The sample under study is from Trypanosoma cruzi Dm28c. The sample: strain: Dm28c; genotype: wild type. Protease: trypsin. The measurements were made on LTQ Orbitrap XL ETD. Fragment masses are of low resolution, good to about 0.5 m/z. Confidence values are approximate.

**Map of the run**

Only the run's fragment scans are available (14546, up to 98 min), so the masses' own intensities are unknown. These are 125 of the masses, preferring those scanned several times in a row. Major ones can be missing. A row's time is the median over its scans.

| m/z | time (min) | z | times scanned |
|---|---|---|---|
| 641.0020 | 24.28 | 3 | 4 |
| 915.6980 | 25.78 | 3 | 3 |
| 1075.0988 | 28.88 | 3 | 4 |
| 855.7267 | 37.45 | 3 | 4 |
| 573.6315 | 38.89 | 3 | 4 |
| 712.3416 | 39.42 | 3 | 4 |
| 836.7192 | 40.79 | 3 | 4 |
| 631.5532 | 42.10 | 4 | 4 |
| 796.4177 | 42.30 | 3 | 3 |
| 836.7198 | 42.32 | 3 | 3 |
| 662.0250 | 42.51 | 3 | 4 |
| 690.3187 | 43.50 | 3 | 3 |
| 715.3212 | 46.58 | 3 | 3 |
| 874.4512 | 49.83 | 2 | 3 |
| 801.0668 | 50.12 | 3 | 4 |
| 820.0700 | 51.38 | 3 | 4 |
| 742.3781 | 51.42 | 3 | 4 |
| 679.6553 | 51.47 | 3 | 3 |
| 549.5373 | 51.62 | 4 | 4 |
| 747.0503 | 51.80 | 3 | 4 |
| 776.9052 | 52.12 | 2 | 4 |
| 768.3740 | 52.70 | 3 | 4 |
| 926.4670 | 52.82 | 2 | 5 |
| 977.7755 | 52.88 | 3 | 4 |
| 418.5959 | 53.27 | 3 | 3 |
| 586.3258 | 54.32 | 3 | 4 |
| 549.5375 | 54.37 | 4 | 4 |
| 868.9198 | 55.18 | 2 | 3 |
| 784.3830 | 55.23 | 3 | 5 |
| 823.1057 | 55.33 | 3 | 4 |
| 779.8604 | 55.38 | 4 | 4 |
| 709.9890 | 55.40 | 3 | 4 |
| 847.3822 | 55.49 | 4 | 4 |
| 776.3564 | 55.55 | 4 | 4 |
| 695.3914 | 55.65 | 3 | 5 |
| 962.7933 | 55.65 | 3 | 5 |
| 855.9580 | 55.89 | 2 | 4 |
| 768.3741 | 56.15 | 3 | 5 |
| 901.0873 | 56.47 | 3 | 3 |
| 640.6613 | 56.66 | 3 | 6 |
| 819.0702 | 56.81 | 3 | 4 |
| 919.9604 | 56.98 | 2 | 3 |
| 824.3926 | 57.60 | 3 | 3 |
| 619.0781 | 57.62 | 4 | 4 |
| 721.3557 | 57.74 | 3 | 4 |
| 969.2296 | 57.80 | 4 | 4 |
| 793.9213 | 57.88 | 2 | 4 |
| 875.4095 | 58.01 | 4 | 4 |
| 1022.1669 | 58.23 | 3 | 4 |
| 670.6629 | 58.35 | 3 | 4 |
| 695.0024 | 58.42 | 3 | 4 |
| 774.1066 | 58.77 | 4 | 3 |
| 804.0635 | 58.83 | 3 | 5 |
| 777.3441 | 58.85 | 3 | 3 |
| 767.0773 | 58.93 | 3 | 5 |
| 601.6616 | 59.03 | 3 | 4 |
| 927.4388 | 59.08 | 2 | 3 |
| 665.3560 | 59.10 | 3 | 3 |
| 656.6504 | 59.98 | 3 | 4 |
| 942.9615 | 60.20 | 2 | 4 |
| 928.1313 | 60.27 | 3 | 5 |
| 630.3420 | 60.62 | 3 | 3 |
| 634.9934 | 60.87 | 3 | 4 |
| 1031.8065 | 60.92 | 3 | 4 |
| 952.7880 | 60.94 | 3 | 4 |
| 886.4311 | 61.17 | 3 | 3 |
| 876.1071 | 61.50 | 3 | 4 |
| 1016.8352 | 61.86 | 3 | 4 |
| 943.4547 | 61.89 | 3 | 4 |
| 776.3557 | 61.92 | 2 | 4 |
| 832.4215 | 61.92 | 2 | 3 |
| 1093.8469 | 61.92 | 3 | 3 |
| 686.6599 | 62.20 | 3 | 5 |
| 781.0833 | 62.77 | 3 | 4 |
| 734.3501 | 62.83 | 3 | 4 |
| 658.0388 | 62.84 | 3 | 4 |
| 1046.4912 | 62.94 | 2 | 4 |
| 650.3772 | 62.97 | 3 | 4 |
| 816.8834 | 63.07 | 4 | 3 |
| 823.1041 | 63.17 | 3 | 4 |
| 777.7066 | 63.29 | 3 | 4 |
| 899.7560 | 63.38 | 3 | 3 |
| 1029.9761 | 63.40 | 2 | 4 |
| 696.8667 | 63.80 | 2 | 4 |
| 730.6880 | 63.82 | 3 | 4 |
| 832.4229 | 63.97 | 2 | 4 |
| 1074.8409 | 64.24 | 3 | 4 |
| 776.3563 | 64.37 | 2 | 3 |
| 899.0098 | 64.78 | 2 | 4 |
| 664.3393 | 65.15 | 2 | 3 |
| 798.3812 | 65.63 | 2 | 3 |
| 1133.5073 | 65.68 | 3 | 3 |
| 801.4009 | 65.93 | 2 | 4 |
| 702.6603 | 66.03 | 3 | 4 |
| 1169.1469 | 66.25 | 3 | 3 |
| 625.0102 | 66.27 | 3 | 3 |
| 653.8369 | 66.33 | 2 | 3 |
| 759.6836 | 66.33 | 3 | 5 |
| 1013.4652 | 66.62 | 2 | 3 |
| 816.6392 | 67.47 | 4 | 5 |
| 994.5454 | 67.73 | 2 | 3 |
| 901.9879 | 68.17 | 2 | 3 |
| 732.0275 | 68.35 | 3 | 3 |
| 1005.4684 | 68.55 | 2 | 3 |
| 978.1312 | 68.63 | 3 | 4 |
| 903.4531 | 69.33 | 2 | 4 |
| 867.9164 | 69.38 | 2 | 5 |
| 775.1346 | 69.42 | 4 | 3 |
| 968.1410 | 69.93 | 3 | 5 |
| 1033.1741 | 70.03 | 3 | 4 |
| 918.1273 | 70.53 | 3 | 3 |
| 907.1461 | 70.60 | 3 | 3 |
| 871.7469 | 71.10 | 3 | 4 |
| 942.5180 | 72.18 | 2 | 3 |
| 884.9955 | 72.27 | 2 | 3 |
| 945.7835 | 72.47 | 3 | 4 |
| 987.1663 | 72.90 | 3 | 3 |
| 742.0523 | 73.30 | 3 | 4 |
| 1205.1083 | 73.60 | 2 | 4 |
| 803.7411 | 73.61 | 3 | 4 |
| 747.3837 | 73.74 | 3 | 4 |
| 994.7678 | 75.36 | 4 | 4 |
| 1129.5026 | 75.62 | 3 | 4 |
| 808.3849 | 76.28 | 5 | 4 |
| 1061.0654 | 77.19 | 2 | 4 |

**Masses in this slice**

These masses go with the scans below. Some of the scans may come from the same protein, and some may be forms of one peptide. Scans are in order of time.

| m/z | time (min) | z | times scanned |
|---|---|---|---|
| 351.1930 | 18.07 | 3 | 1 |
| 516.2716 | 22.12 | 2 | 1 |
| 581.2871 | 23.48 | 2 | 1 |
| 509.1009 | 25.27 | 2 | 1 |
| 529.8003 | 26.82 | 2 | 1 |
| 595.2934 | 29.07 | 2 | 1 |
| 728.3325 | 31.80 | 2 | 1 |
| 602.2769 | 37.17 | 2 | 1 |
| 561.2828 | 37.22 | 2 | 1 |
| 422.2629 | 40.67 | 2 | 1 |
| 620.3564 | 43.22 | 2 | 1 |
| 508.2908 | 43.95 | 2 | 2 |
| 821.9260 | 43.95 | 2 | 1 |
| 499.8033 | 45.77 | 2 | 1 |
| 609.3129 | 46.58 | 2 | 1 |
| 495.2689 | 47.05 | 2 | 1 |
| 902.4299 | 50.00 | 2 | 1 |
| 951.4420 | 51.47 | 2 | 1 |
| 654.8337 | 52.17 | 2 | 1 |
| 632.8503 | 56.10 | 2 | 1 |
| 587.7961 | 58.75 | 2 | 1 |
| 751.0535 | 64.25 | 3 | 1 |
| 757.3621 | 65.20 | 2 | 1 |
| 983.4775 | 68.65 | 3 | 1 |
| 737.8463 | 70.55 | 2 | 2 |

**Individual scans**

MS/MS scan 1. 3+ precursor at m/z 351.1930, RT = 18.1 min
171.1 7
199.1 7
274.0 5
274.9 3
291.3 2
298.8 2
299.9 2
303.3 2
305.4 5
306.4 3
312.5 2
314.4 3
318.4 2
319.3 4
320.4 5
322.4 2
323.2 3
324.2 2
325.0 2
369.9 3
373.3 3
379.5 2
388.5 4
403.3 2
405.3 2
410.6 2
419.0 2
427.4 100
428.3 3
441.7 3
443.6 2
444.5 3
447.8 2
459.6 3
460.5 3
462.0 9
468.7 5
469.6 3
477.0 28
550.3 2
Annotation: 403.3 [y3 +NNR] | 427.4 [y7(2+)] | 477.0 [y8(2+) +V] | 199.1 [b2 +VV] | 171.1 [a2]
Best candidate: VVDVVHNNR
Confidence: 0.90

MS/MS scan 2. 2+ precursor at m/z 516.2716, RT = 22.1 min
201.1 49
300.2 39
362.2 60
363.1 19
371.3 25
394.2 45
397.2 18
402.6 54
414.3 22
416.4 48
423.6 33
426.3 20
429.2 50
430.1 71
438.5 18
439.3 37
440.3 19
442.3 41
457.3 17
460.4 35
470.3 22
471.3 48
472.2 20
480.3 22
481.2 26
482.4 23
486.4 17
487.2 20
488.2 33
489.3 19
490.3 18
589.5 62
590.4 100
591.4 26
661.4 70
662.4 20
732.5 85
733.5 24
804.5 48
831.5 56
Annotation: 590.4 [y6] | 661.4 [y7 +A] | 732.5 [y8 +A] | 831.5 [y9 +V] | 416.4 [y9(2+)] | 201.1 [b2 +AE] | 300.2 [b3 +V] | 371.3 [b4 +A] | 442.3 [b5 +A] | 414.3 [y4-18 or a5] | 481.2 [b6-18 or y10(2+)] | 591.4 [y6 M+1] | 662.4 [y7 M+1] | 733.5 [y8 M+1]
Best candidate: AEVAAGTEVGK
Confidence: 0.99

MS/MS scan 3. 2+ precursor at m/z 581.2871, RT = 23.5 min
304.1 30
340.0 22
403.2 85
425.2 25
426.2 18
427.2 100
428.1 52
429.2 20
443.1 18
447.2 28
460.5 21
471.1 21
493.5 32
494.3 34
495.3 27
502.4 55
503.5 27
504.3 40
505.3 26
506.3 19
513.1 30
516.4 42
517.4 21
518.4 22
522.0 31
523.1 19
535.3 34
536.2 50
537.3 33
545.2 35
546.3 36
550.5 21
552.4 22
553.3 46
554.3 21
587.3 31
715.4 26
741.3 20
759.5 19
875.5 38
Annotation: 304.1 [y2 +ER] | 403.2 [y3 +V] | 516.4 [y4 +I] | 587.3 [y5 +A] | 715.4 [y6 +Q] | 875.5 [y7 +C[Carbamidomethyl]] | 502.4 [y8(2+) +Q] | 447.2 [b4] | 759.5 [b7 +QAI] | 741.3 [b7-18]
Best candidate: GTQC[Carbamidomethyl]QAIVER
Confidence: 0.99

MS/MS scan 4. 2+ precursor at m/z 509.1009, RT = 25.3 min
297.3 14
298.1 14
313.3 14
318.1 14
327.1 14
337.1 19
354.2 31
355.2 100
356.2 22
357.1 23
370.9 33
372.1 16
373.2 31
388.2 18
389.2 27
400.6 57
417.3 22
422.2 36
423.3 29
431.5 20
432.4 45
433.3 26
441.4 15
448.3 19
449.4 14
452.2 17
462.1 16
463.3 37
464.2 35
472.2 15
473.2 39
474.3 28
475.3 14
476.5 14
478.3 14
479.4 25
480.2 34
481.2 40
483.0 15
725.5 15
Annotation: no ion series assigned
Best candidate: no peptide assigned

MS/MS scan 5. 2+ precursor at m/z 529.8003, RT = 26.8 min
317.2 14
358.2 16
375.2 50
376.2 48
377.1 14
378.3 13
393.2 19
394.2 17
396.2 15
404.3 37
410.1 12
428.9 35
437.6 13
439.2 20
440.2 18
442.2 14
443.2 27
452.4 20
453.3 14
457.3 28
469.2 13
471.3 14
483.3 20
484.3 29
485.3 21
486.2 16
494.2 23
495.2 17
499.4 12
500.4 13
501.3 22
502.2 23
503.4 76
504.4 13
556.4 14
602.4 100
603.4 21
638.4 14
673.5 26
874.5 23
Annotation: 317.2 [y3 +AAR] | 404.3 [y4 +S] | 503.4 [y5 +V] | 602.4 [y6 +V] | 673.5 [y7 +A] | 874.5 [y9 +NS] | 457.3 [b5] | 556.4 [b6 +V] | 428.9 [y9-18(2+)] | 439.2 [b5-18] | 638.4 [b7-17] | 358.2 [a4] | 504.4 [y5 M+1] | 603.4 [y6 M+1]
Best candidate: LANSAVVSAAR
Confidence: 0.99

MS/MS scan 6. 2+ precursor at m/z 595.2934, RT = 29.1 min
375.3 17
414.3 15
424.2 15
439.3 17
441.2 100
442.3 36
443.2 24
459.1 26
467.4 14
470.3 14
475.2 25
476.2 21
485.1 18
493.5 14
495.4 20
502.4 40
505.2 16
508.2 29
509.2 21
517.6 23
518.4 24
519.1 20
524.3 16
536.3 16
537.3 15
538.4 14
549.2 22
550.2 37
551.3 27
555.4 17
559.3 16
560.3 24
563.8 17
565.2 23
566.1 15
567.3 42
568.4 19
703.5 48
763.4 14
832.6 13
Annotation: 375.3 [y3 +SLR] | 703.5 [y6 +INT] | 832.6 [y7 +E] | 502.4 [y9(2+) +NG]
Best candidate: GENGEINTSLR
Confidence: 0.99

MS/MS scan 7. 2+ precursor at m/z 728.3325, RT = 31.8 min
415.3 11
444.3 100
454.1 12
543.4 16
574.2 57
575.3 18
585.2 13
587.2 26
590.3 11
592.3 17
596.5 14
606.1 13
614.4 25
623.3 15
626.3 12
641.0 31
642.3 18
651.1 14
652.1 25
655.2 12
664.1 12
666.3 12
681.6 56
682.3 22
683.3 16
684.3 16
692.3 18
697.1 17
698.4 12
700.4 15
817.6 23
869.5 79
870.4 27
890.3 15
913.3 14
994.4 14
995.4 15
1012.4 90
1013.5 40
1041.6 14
Annotation: 444.3 [y4] | 543.4 [y5 +V] | 869.5 [y8 +PDN] | 1041.6 [y10 +GD] | 614.4 [y12(2+) +AD] | 415.3 [b4] | 587.2 [b6 +GD] | 684.3 [b7 +P] | 913.3 [b9 +DN] | 1012.4 [b10 +V] | 454.1 [b5-18] | 666.3 [b7-18] | 994.4 [b10-18] | 995.4 [b10-17] | 870.4 [y8 M+1] | 1013.5 [b10 M+1]
Best candidate: LDADGDPDNVPEKA
Confidence: 0.90

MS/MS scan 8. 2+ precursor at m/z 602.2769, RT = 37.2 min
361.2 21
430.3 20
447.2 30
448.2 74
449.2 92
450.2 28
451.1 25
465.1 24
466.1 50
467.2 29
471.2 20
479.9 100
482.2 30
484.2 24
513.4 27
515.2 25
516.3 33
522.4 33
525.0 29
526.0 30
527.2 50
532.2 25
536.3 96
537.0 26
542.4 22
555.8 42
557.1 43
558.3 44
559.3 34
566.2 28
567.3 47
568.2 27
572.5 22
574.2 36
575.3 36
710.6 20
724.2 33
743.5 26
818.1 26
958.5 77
Annotation: 466.1 [y3 +YQR] | 567.3 [y4 +T] | 448.2 [y3-18]
Best candidate: YGVDAMTYQR
Confidence: 0.60
Runners-up: anything else - 0.40

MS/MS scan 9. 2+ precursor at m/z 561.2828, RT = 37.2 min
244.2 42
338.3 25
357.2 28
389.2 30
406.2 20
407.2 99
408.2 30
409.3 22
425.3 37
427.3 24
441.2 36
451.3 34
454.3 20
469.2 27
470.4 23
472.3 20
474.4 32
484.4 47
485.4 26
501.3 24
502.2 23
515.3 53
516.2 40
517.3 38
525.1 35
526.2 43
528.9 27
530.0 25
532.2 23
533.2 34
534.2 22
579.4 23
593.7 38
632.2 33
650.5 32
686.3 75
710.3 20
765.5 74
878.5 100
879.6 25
Annotation: 338.3 [y2 +YR] | 451.3 [y3 +I] | 579.4 [y4 +Q] | 650.5 [y5 +A] | 765.5 [y6 +D] | 878.5 [y7 +L] | 244.2 [b2 +NE] | 357.2 [b3 +L] | 472.3 [b4 +D] | 454.3 [b4-18] | 879.6 [y7 M+1]
Best candidate: NELDAQIYR
Confidence: 0.99

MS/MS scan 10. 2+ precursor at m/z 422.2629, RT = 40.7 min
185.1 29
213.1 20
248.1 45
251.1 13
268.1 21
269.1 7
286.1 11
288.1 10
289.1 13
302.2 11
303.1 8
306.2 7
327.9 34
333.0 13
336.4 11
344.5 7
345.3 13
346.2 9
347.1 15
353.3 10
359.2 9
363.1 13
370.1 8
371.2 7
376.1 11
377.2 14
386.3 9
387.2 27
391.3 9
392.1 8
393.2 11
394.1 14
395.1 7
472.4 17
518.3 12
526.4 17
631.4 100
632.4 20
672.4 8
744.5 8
Annotation: no ion series assigned
Best candidate: unassigned

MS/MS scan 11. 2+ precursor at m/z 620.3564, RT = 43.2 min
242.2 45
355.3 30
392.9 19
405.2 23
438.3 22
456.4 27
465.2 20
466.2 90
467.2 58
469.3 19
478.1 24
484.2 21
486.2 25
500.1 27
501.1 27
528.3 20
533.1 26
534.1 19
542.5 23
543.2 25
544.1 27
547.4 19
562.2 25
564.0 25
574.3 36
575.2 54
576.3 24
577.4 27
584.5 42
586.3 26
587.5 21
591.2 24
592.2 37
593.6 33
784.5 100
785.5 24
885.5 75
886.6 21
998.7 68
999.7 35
Annotation: 784.5 [y7] | 392.9 [y7(2+)] | 885.5 [y8 +T] | 998.7 [y9 +I] | 500.1 [y9(2+)] | 564.0 [y10(2+) +Q] | 242.2 [b2 +LQ] | 355.3 [b3 +I] | 456.4 [b4 +T] | 438.3 [b4-18] | 785.5 [y7 M+1] | 886.6 [y8 M+1] | 999.7 [y9 M+1]
Best candidate: LQITPQEALAR
Confidence: 0.75
Runners-up: anything else - 0.25

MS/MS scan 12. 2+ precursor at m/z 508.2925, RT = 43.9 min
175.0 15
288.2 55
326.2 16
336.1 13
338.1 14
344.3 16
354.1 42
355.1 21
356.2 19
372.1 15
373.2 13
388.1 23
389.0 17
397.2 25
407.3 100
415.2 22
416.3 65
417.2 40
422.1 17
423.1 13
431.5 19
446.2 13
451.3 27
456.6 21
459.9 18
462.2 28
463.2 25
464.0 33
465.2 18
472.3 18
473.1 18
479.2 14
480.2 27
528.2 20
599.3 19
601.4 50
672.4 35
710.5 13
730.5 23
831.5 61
Annotation: 175.0 [y1 +R] | 288.2 [y2 +L] | 601.4 [y5 +IAE] | 730.5 [y6 +E] | 831.5 [y7 +T] | 416.3 [y7(2+)] | 415.2 [b4] | 528.2 [b5 +I] | 599.3 [b6 +A] | 397.2 [b4-18]
Best candidate: ALTEIAELR
Confidence: 0.99

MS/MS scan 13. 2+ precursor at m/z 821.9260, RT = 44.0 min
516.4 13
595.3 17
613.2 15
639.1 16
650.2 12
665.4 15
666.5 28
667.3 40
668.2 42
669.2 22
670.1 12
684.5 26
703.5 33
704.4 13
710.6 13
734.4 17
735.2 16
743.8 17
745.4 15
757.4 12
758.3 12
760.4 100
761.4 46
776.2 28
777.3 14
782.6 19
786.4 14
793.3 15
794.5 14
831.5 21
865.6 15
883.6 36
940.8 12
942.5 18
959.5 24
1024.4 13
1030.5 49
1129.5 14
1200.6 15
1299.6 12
Annotation: 703.5 [y6] | 760.4 [y7 +G] | 831.5 [y8 +A] | 959.5 [y9 +Q] | 1030.5 [y10 +A] | 1129.5 [y11 +V] | 1200.6 [y12 +A] | 1299.6 [y13 +V] | 757.4 [y15(2+) +TI] | 684.5 [b7] | 883.6 [b9 +QA] | 942.5 [y9-17] | 595.3 [b6-18] | 666.5 [b7-18] | 794.5 [b8-18] | 865.6 [b9-18] | 704.4 [y6 M+1] | 761.4 [y7 M+1]
Best candidate: ETIVAVAQAGPEMQAK
Confidence: 0.99

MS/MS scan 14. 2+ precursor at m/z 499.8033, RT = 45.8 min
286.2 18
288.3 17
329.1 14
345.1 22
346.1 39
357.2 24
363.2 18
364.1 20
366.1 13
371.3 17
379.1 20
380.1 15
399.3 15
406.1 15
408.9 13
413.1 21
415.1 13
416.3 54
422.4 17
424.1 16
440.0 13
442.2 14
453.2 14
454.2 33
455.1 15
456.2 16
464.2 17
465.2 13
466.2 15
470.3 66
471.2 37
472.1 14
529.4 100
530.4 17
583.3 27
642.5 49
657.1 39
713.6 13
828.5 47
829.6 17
Annotation: 288.3 [y2 +LR] | 416.3 [y3 +Q] | 529.4 [y4 +I] | 642.5 [y5 +L] | 713.6 [y6 +A] | 828.5 [y7 +D] | 286.2 [b3 +VAD] | 357.2 [b4 +A] | 470.3 [b5 +L] | 583.3 [b6 +I] | 399.3 [y3-17] | 530.4 [y4 M+1] | 829.6 [y7 M+1]
Best candidate: VADALIQLR
Confidence: 0.99

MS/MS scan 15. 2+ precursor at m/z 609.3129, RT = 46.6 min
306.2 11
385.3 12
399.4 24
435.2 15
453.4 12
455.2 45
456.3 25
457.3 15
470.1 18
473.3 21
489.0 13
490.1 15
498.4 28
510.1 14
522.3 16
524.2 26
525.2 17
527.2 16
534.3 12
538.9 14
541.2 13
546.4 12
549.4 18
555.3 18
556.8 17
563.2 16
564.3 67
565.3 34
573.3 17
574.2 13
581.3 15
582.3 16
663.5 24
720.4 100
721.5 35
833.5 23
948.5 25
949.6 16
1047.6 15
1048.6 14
Annotation: 306.2 [y2 +MR] | 435.2 [y3 +E] | 564.3 [y4 +E] | 663.5 [y5 +V] | 720.4 [y6 +G] | 833.5 [y7 +L] | 948.5 [y8 +D] | 1047.6 [y9 +V] | 385.3 [b4] | 498.4 [b5 +L] | 555.3 [b6 +G] | 721.5 [y6 M+1] | 949.6 [y8 M+1]
Best candidate: VAVDLGVEEMR
Confidence: 0.99

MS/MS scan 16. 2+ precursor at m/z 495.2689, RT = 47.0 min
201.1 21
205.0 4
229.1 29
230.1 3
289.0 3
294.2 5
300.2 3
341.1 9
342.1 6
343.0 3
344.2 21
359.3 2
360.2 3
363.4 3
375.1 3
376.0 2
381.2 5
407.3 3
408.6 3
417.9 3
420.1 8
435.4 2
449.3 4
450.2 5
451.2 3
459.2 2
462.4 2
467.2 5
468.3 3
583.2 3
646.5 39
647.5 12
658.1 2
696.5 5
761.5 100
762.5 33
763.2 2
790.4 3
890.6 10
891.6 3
Annotation: 294.2 [y2 +FK] | 407.3 [y3 +L] | 646.5 [y6 +PAA] | 761.5 [y7 +D] | 890.6 [y8 +E] | 229.1 [b2 +VE] | 344.2 [b3 +D] | 583.2 [b6 +PAA] | 696.5 [b7 +L] | 201.1 [a2] | 647.5 [y6 M+1] | 762.5 [y7 M+1] | 891.6 [y8 M+1]
Best candidate: VEDPAALFK
Confidence: 0.99

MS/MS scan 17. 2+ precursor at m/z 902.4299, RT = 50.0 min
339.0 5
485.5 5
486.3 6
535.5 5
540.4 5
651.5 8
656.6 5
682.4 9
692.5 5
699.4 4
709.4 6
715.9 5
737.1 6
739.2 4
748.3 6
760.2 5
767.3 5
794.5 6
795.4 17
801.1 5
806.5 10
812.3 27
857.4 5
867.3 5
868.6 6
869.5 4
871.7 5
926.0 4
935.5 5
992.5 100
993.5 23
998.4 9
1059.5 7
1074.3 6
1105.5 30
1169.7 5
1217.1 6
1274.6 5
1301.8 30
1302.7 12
Annotation: 692.5 [y6] | 806.5 [y7 +N] | 935.5 [y8 +E] | 992.5 [y9 +G] | 1105.5 [y10 +I] | 1301.8 [y12 +PV] | 651.5 [y12(2+)] | 699.4 [b7] | 812.3 [b8 +I] | 998.4 [b10 +GE] | 682.4 [b7-17] | 794.5 [b8-18] | 795.4 [b8-17] | 993.5 [y9 M+1] | 1302.7 [y12 M+1]
Best candidate: DESGNPVIGENSSVMLR
Confidence: 0.90

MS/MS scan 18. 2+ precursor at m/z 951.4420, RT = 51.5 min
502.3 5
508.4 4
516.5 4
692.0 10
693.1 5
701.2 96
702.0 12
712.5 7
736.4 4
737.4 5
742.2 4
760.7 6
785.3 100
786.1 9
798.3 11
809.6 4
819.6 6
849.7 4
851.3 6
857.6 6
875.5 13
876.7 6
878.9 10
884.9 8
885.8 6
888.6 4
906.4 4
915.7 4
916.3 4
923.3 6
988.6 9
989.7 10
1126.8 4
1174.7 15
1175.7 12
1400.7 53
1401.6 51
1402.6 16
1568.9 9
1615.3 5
Annotation: 516.5 [y4] | 875.5 [y7 +DED] | 988.6 [y8 +L] | 1174.7 [y10 +GE] | 1400.7 [y12 +PE] | 701.2 [y12(2+)] | 736.4 [y13(2+) +A] | 1568.9 [y14 +P] | 785.3 [y14(2+)] | 849.7 [y15(2+) +E] | 502.3 [b5] | 857.6 [y7-18] | 692.0 [y12-18(2+)] | 876.7 [y7 M+1] | 1175.7 [y10 M+1] | 1401.6 [y12 M+1]
Best candidate: FGEPAPEGELDEDEVLR
Confidence: 0.99

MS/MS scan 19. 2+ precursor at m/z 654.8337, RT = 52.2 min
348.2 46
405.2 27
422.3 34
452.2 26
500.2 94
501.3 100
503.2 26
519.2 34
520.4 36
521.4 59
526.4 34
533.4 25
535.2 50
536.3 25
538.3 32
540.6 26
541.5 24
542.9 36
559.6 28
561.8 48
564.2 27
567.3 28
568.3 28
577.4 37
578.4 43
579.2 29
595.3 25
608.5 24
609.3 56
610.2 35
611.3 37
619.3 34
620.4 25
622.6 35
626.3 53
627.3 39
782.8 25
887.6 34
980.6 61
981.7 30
Annotation: 422.3 [y3 +QFK] | 521.4 [y4 +V] | 980.6 [y8] | 540.6 [y9(2+) +V] | 887.6 [b8] | 405.2 [y3-17] | 981.7 [y8 M+1]
Best candidate: DNVSC[Carbamidomethyl]VIVQFK
Confidence: 0.40
Runners-up: anything else - 0.60

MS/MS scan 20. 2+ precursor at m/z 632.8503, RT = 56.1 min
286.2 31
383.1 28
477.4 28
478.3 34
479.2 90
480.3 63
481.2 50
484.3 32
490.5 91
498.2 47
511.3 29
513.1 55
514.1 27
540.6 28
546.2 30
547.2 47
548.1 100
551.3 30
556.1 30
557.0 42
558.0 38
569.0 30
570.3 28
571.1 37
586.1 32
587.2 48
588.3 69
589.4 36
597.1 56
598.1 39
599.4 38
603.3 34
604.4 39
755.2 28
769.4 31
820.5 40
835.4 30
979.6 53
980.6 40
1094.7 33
Annotation: 551.3 [y5] | 769.4 [y7 +FA] | 979.6 [y9 +PL] | 490.5 [y9(2+)] | 1094.7 [y10 +D] | 548.1 [y10(2+)] | 286.2 [b3 +VAD] | 383.1 [b4 +P] | 477.4 [y4-17] | 478.3 [b5-18] | 980.6 [y9 M+1]
Best candidate: VADPLFAGYALK
Confidence: 0.75
Runners-up: anything else - 0.25

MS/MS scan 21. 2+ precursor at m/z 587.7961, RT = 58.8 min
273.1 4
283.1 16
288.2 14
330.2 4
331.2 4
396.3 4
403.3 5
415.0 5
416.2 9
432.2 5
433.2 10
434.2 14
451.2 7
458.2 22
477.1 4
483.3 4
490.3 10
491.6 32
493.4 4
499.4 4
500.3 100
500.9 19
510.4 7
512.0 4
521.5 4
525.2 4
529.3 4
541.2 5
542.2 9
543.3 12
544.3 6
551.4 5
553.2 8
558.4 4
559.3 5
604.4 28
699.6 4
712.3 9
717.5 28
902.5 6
Annotation: no ion series assigned
Best candidate: no reliable match

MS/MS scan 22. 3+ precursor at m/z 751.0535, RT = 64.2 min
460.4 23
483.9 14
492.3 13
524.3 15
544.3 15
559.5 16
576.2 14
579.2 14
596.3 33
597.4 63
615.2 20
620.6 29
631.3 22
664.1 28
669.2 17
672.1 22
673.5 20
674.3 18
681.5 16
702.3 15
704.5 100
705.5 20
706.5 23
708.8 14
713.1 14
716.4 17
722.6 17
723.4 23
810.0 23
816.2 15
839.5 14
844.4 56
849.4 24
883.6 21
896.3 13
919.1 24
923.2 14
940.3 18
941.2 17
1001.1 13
Annotation: 460.4 [y4] | 559.5 [y5 +V] | 620.6 [y12(2+)] | 704.5 [y14(2+) +PA] | 544.3 [b5] | 631.3 [b6 +S] | 844.4 [b8 +NV] | 839.5 [y8-17] | 940.3 [b19(2+) or y19(2+)]
Best candidate: [Acetyl]-TDIDGSNVPAPTNAALIVSPEK
Confidence: 0.90

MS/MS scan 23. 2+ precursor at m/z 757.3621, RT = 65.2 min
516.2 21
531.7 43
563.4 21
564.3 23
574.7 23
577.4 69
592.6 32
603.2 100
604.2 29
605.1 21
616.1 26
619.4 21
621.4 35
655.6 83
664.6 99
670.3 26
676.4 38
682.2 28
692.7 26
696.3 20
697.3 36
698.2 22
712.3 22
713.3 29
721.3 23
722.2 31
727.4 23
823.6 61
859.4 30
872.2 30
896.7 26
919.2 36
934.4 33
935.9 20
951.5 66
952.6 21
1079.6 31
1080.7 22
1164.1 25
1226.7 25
Annotation: 577.4 [y5] | 676.4 [y6 +V] | 823.6 [y7 +F] | 951.5 [y8 +Q] | 1079.6 [y9 +Q] | 1226.7 [y10 +F] | 664.6 [y11(2+) +T] | 563.4 [b5] | 952.6 [y8 M+1] | 1080.7 [y9 M+1]
Best candidate: DATFQQFVDSIDK
Confidence: 0.99

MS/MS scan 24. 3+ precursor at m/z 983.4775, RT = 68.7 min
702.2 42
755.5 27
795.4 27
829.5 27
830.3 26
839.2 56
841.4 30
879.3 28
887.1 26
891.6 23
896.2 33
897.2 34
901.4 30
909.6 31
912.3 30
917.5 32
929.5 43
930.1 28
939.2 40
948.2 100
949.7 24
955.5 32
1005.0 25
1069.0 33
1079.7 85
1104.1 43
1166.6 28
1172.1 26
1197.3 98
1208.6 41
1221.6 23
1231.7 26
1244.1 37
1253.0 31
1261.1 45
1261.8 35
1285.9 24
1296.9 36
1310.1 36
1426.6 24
Annotation: no ion series assigned
Best candidate: unassigned

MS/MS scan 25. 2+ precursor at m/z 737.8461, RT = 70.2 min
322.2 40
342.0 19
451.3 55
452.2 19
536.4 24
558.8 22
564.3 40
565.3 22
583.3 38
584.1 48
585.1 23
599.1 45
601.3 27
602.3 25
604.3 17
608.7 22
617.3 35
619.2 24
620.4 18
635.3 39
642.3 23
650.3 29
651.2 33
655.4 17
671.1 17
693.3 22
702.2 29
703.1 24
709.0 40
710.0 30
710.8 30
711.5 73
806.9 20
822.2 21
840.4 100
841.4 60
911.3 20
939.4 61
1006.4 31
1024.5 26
Annotation: 322.2 [y2 +FR] | 451.3 [y3 +E] | 564.3 [y4 +L] | 711.5 [y5 +F] | 840.4 [y6 +E] | 939.4 [y7 +V] | 601.3 [y9(2+) +DF] | 536.4 [b5] | 635.3 [b6 +V] | 911.3 [b8 +EF] | 1024.5 [b9 +L] | 617.3 [b6-18] | 452.2 [y3 M+1] | 841.4 [y6 M+1]
Best candidate: GSEDFVEFLEFR
Confidence: 0.99

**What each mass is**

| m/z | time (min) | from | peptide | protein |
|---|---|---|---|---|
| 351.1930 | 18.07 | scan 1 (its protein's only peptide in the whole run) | VVDVVHNNR | Translationally controlled tumor protein (TCTP) (V5DBM6) (rests on one peptide) |
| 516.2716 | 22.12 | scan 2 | AEVAAGTEVGK | Adenylate kinase (V5BH98) |
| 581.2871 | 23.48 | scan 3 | GTQC[Carbamidomethyl]QAIVER | Adenylate kinase (V5BH98) |
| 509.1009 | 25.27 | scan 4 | not assigned | - |
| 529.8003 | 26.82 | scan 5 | LANSAVVSAAR | Uncharacterized protein (A0A2V2XNI4) |
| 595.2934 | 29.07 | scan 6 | GENGEINTSLR | Major vault protein (V5AUX6) |
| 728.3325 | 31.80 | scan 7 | LDADGDPDNVPEKA | a variant or close relative of Flagellar calcium-binding 24 kDa protein (A0A2V2V8Z7) |
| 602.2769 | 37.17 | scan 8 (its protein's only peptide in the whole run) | YGVDAMTYQR (uncertain) | Folate/pteridine transporter (A0A7J6YC18), if the peptide is right (rests on one peptide) |
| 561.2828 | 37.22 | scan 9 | NELDAQIYR | Uncharacterized protein (A0A2V2XNI4) |
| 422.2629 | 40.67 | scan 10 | not assigned | - |
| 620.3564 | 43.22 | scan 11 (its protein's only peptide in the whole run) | LQITPQEALAR (uncertain) | Uncharacterized protein (V5B5B0), if the peptide is right (rests on one peptide) |
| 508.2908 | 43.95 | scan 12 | ALTEIAELR | ARM-like helical domain-containing protein (V5BAD3) |
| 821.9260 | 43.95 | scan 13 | ETIVAVAQAGPEMQAK | Major vault protein (V5AUX6) |
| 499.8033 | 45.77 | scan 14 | VADALIQLR | ARM-like helical domain-containing protein (V5BAD3) |
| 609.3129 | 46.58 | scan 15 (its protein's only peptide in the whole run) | VAVDLGVEEMR | 3-ketoacyl-CoA reductase (V5BCN8) (rests on one peptide) |
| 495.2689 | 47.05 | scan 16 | VEDPAALFK | Flagellar calcium-binding 24 kDa protein (A0A2V2V8Z7) |
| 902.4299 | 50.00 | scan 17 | DESGNPVIGENSSVMLR | Major vault protein (V5AUX6) |
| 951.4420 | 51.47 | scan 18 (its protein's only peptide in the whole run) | FGEPAPEGELDEDEVLR | Uncharacterized protein (A0A2V2X2E5) (rests on one peptide) |
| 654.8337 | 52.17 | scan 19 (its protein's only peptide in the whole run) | DNVSC[Carbamidomethyl]VIVQFK (only a guess) | Phosphatase 2C (V5BSS7), if the peptide is right (rests on one peptide) |
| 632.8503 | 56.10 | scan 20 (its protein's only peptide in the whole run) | VADPLFAGYALK (uncertain) | UDP-N-acetylglucosamine diphosphorylase (V5BYI4), if the peptide is right (rests on one peptide) |
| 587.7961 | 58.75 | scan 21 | not assigned | - |
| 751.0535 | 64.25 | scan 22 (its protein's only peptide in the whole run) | [Acetyl]-TDIDGSNVPAPTNAALIVSPEK | MSP domain-containing protein (V5BI56) (rests on one peptide) |
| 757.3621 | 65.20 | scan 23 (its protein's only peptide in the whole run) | DATFQQFVDSIDK | Putative cofilin/actin depolymerizing factor (A0A2V2X2I5) (rests on one peptide) |
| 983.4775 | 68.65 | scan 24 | not assigned | - |
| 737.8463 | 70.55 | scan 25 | GSEDFVEFLEFR | Flagellar calcium-binding 24 kDa protein (A0A2V2V8Z7) |

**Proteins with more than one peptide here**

- Scans 2 and 3: 2 peptides of Adenylate kinase (TCDM_04158, V5BH98). These scans cover residues 63-72 and 86-96 of its 260 residues.
- Scans 5 and 9: 2 peptides of Uncharacterized protein (C3747_1g233, A0A2V2XNI4). These scans cover residues 9-17 and 33-43 of its 459 residues.
- Scans 6, 13 and 17: 3 peptides of Major vault protein (TCDM_07264, V5AUX6). These scans cover residues 65-81, 596-606 and 784-799 of its 838 residues.
- Scans 7, 16 and 25: 3 peptides of Flagellar calcium-binding 24 kDa protein (C4B63_35g89, A0A2V2V8Z7) or of its close relatives.
- Scans 12 and 14: 2 peptides of ARM-like helical domain-containing protein (TCDM_01035, V5BAD3). These scans cover residues 370-378 and 960-968 of its 1106 residues.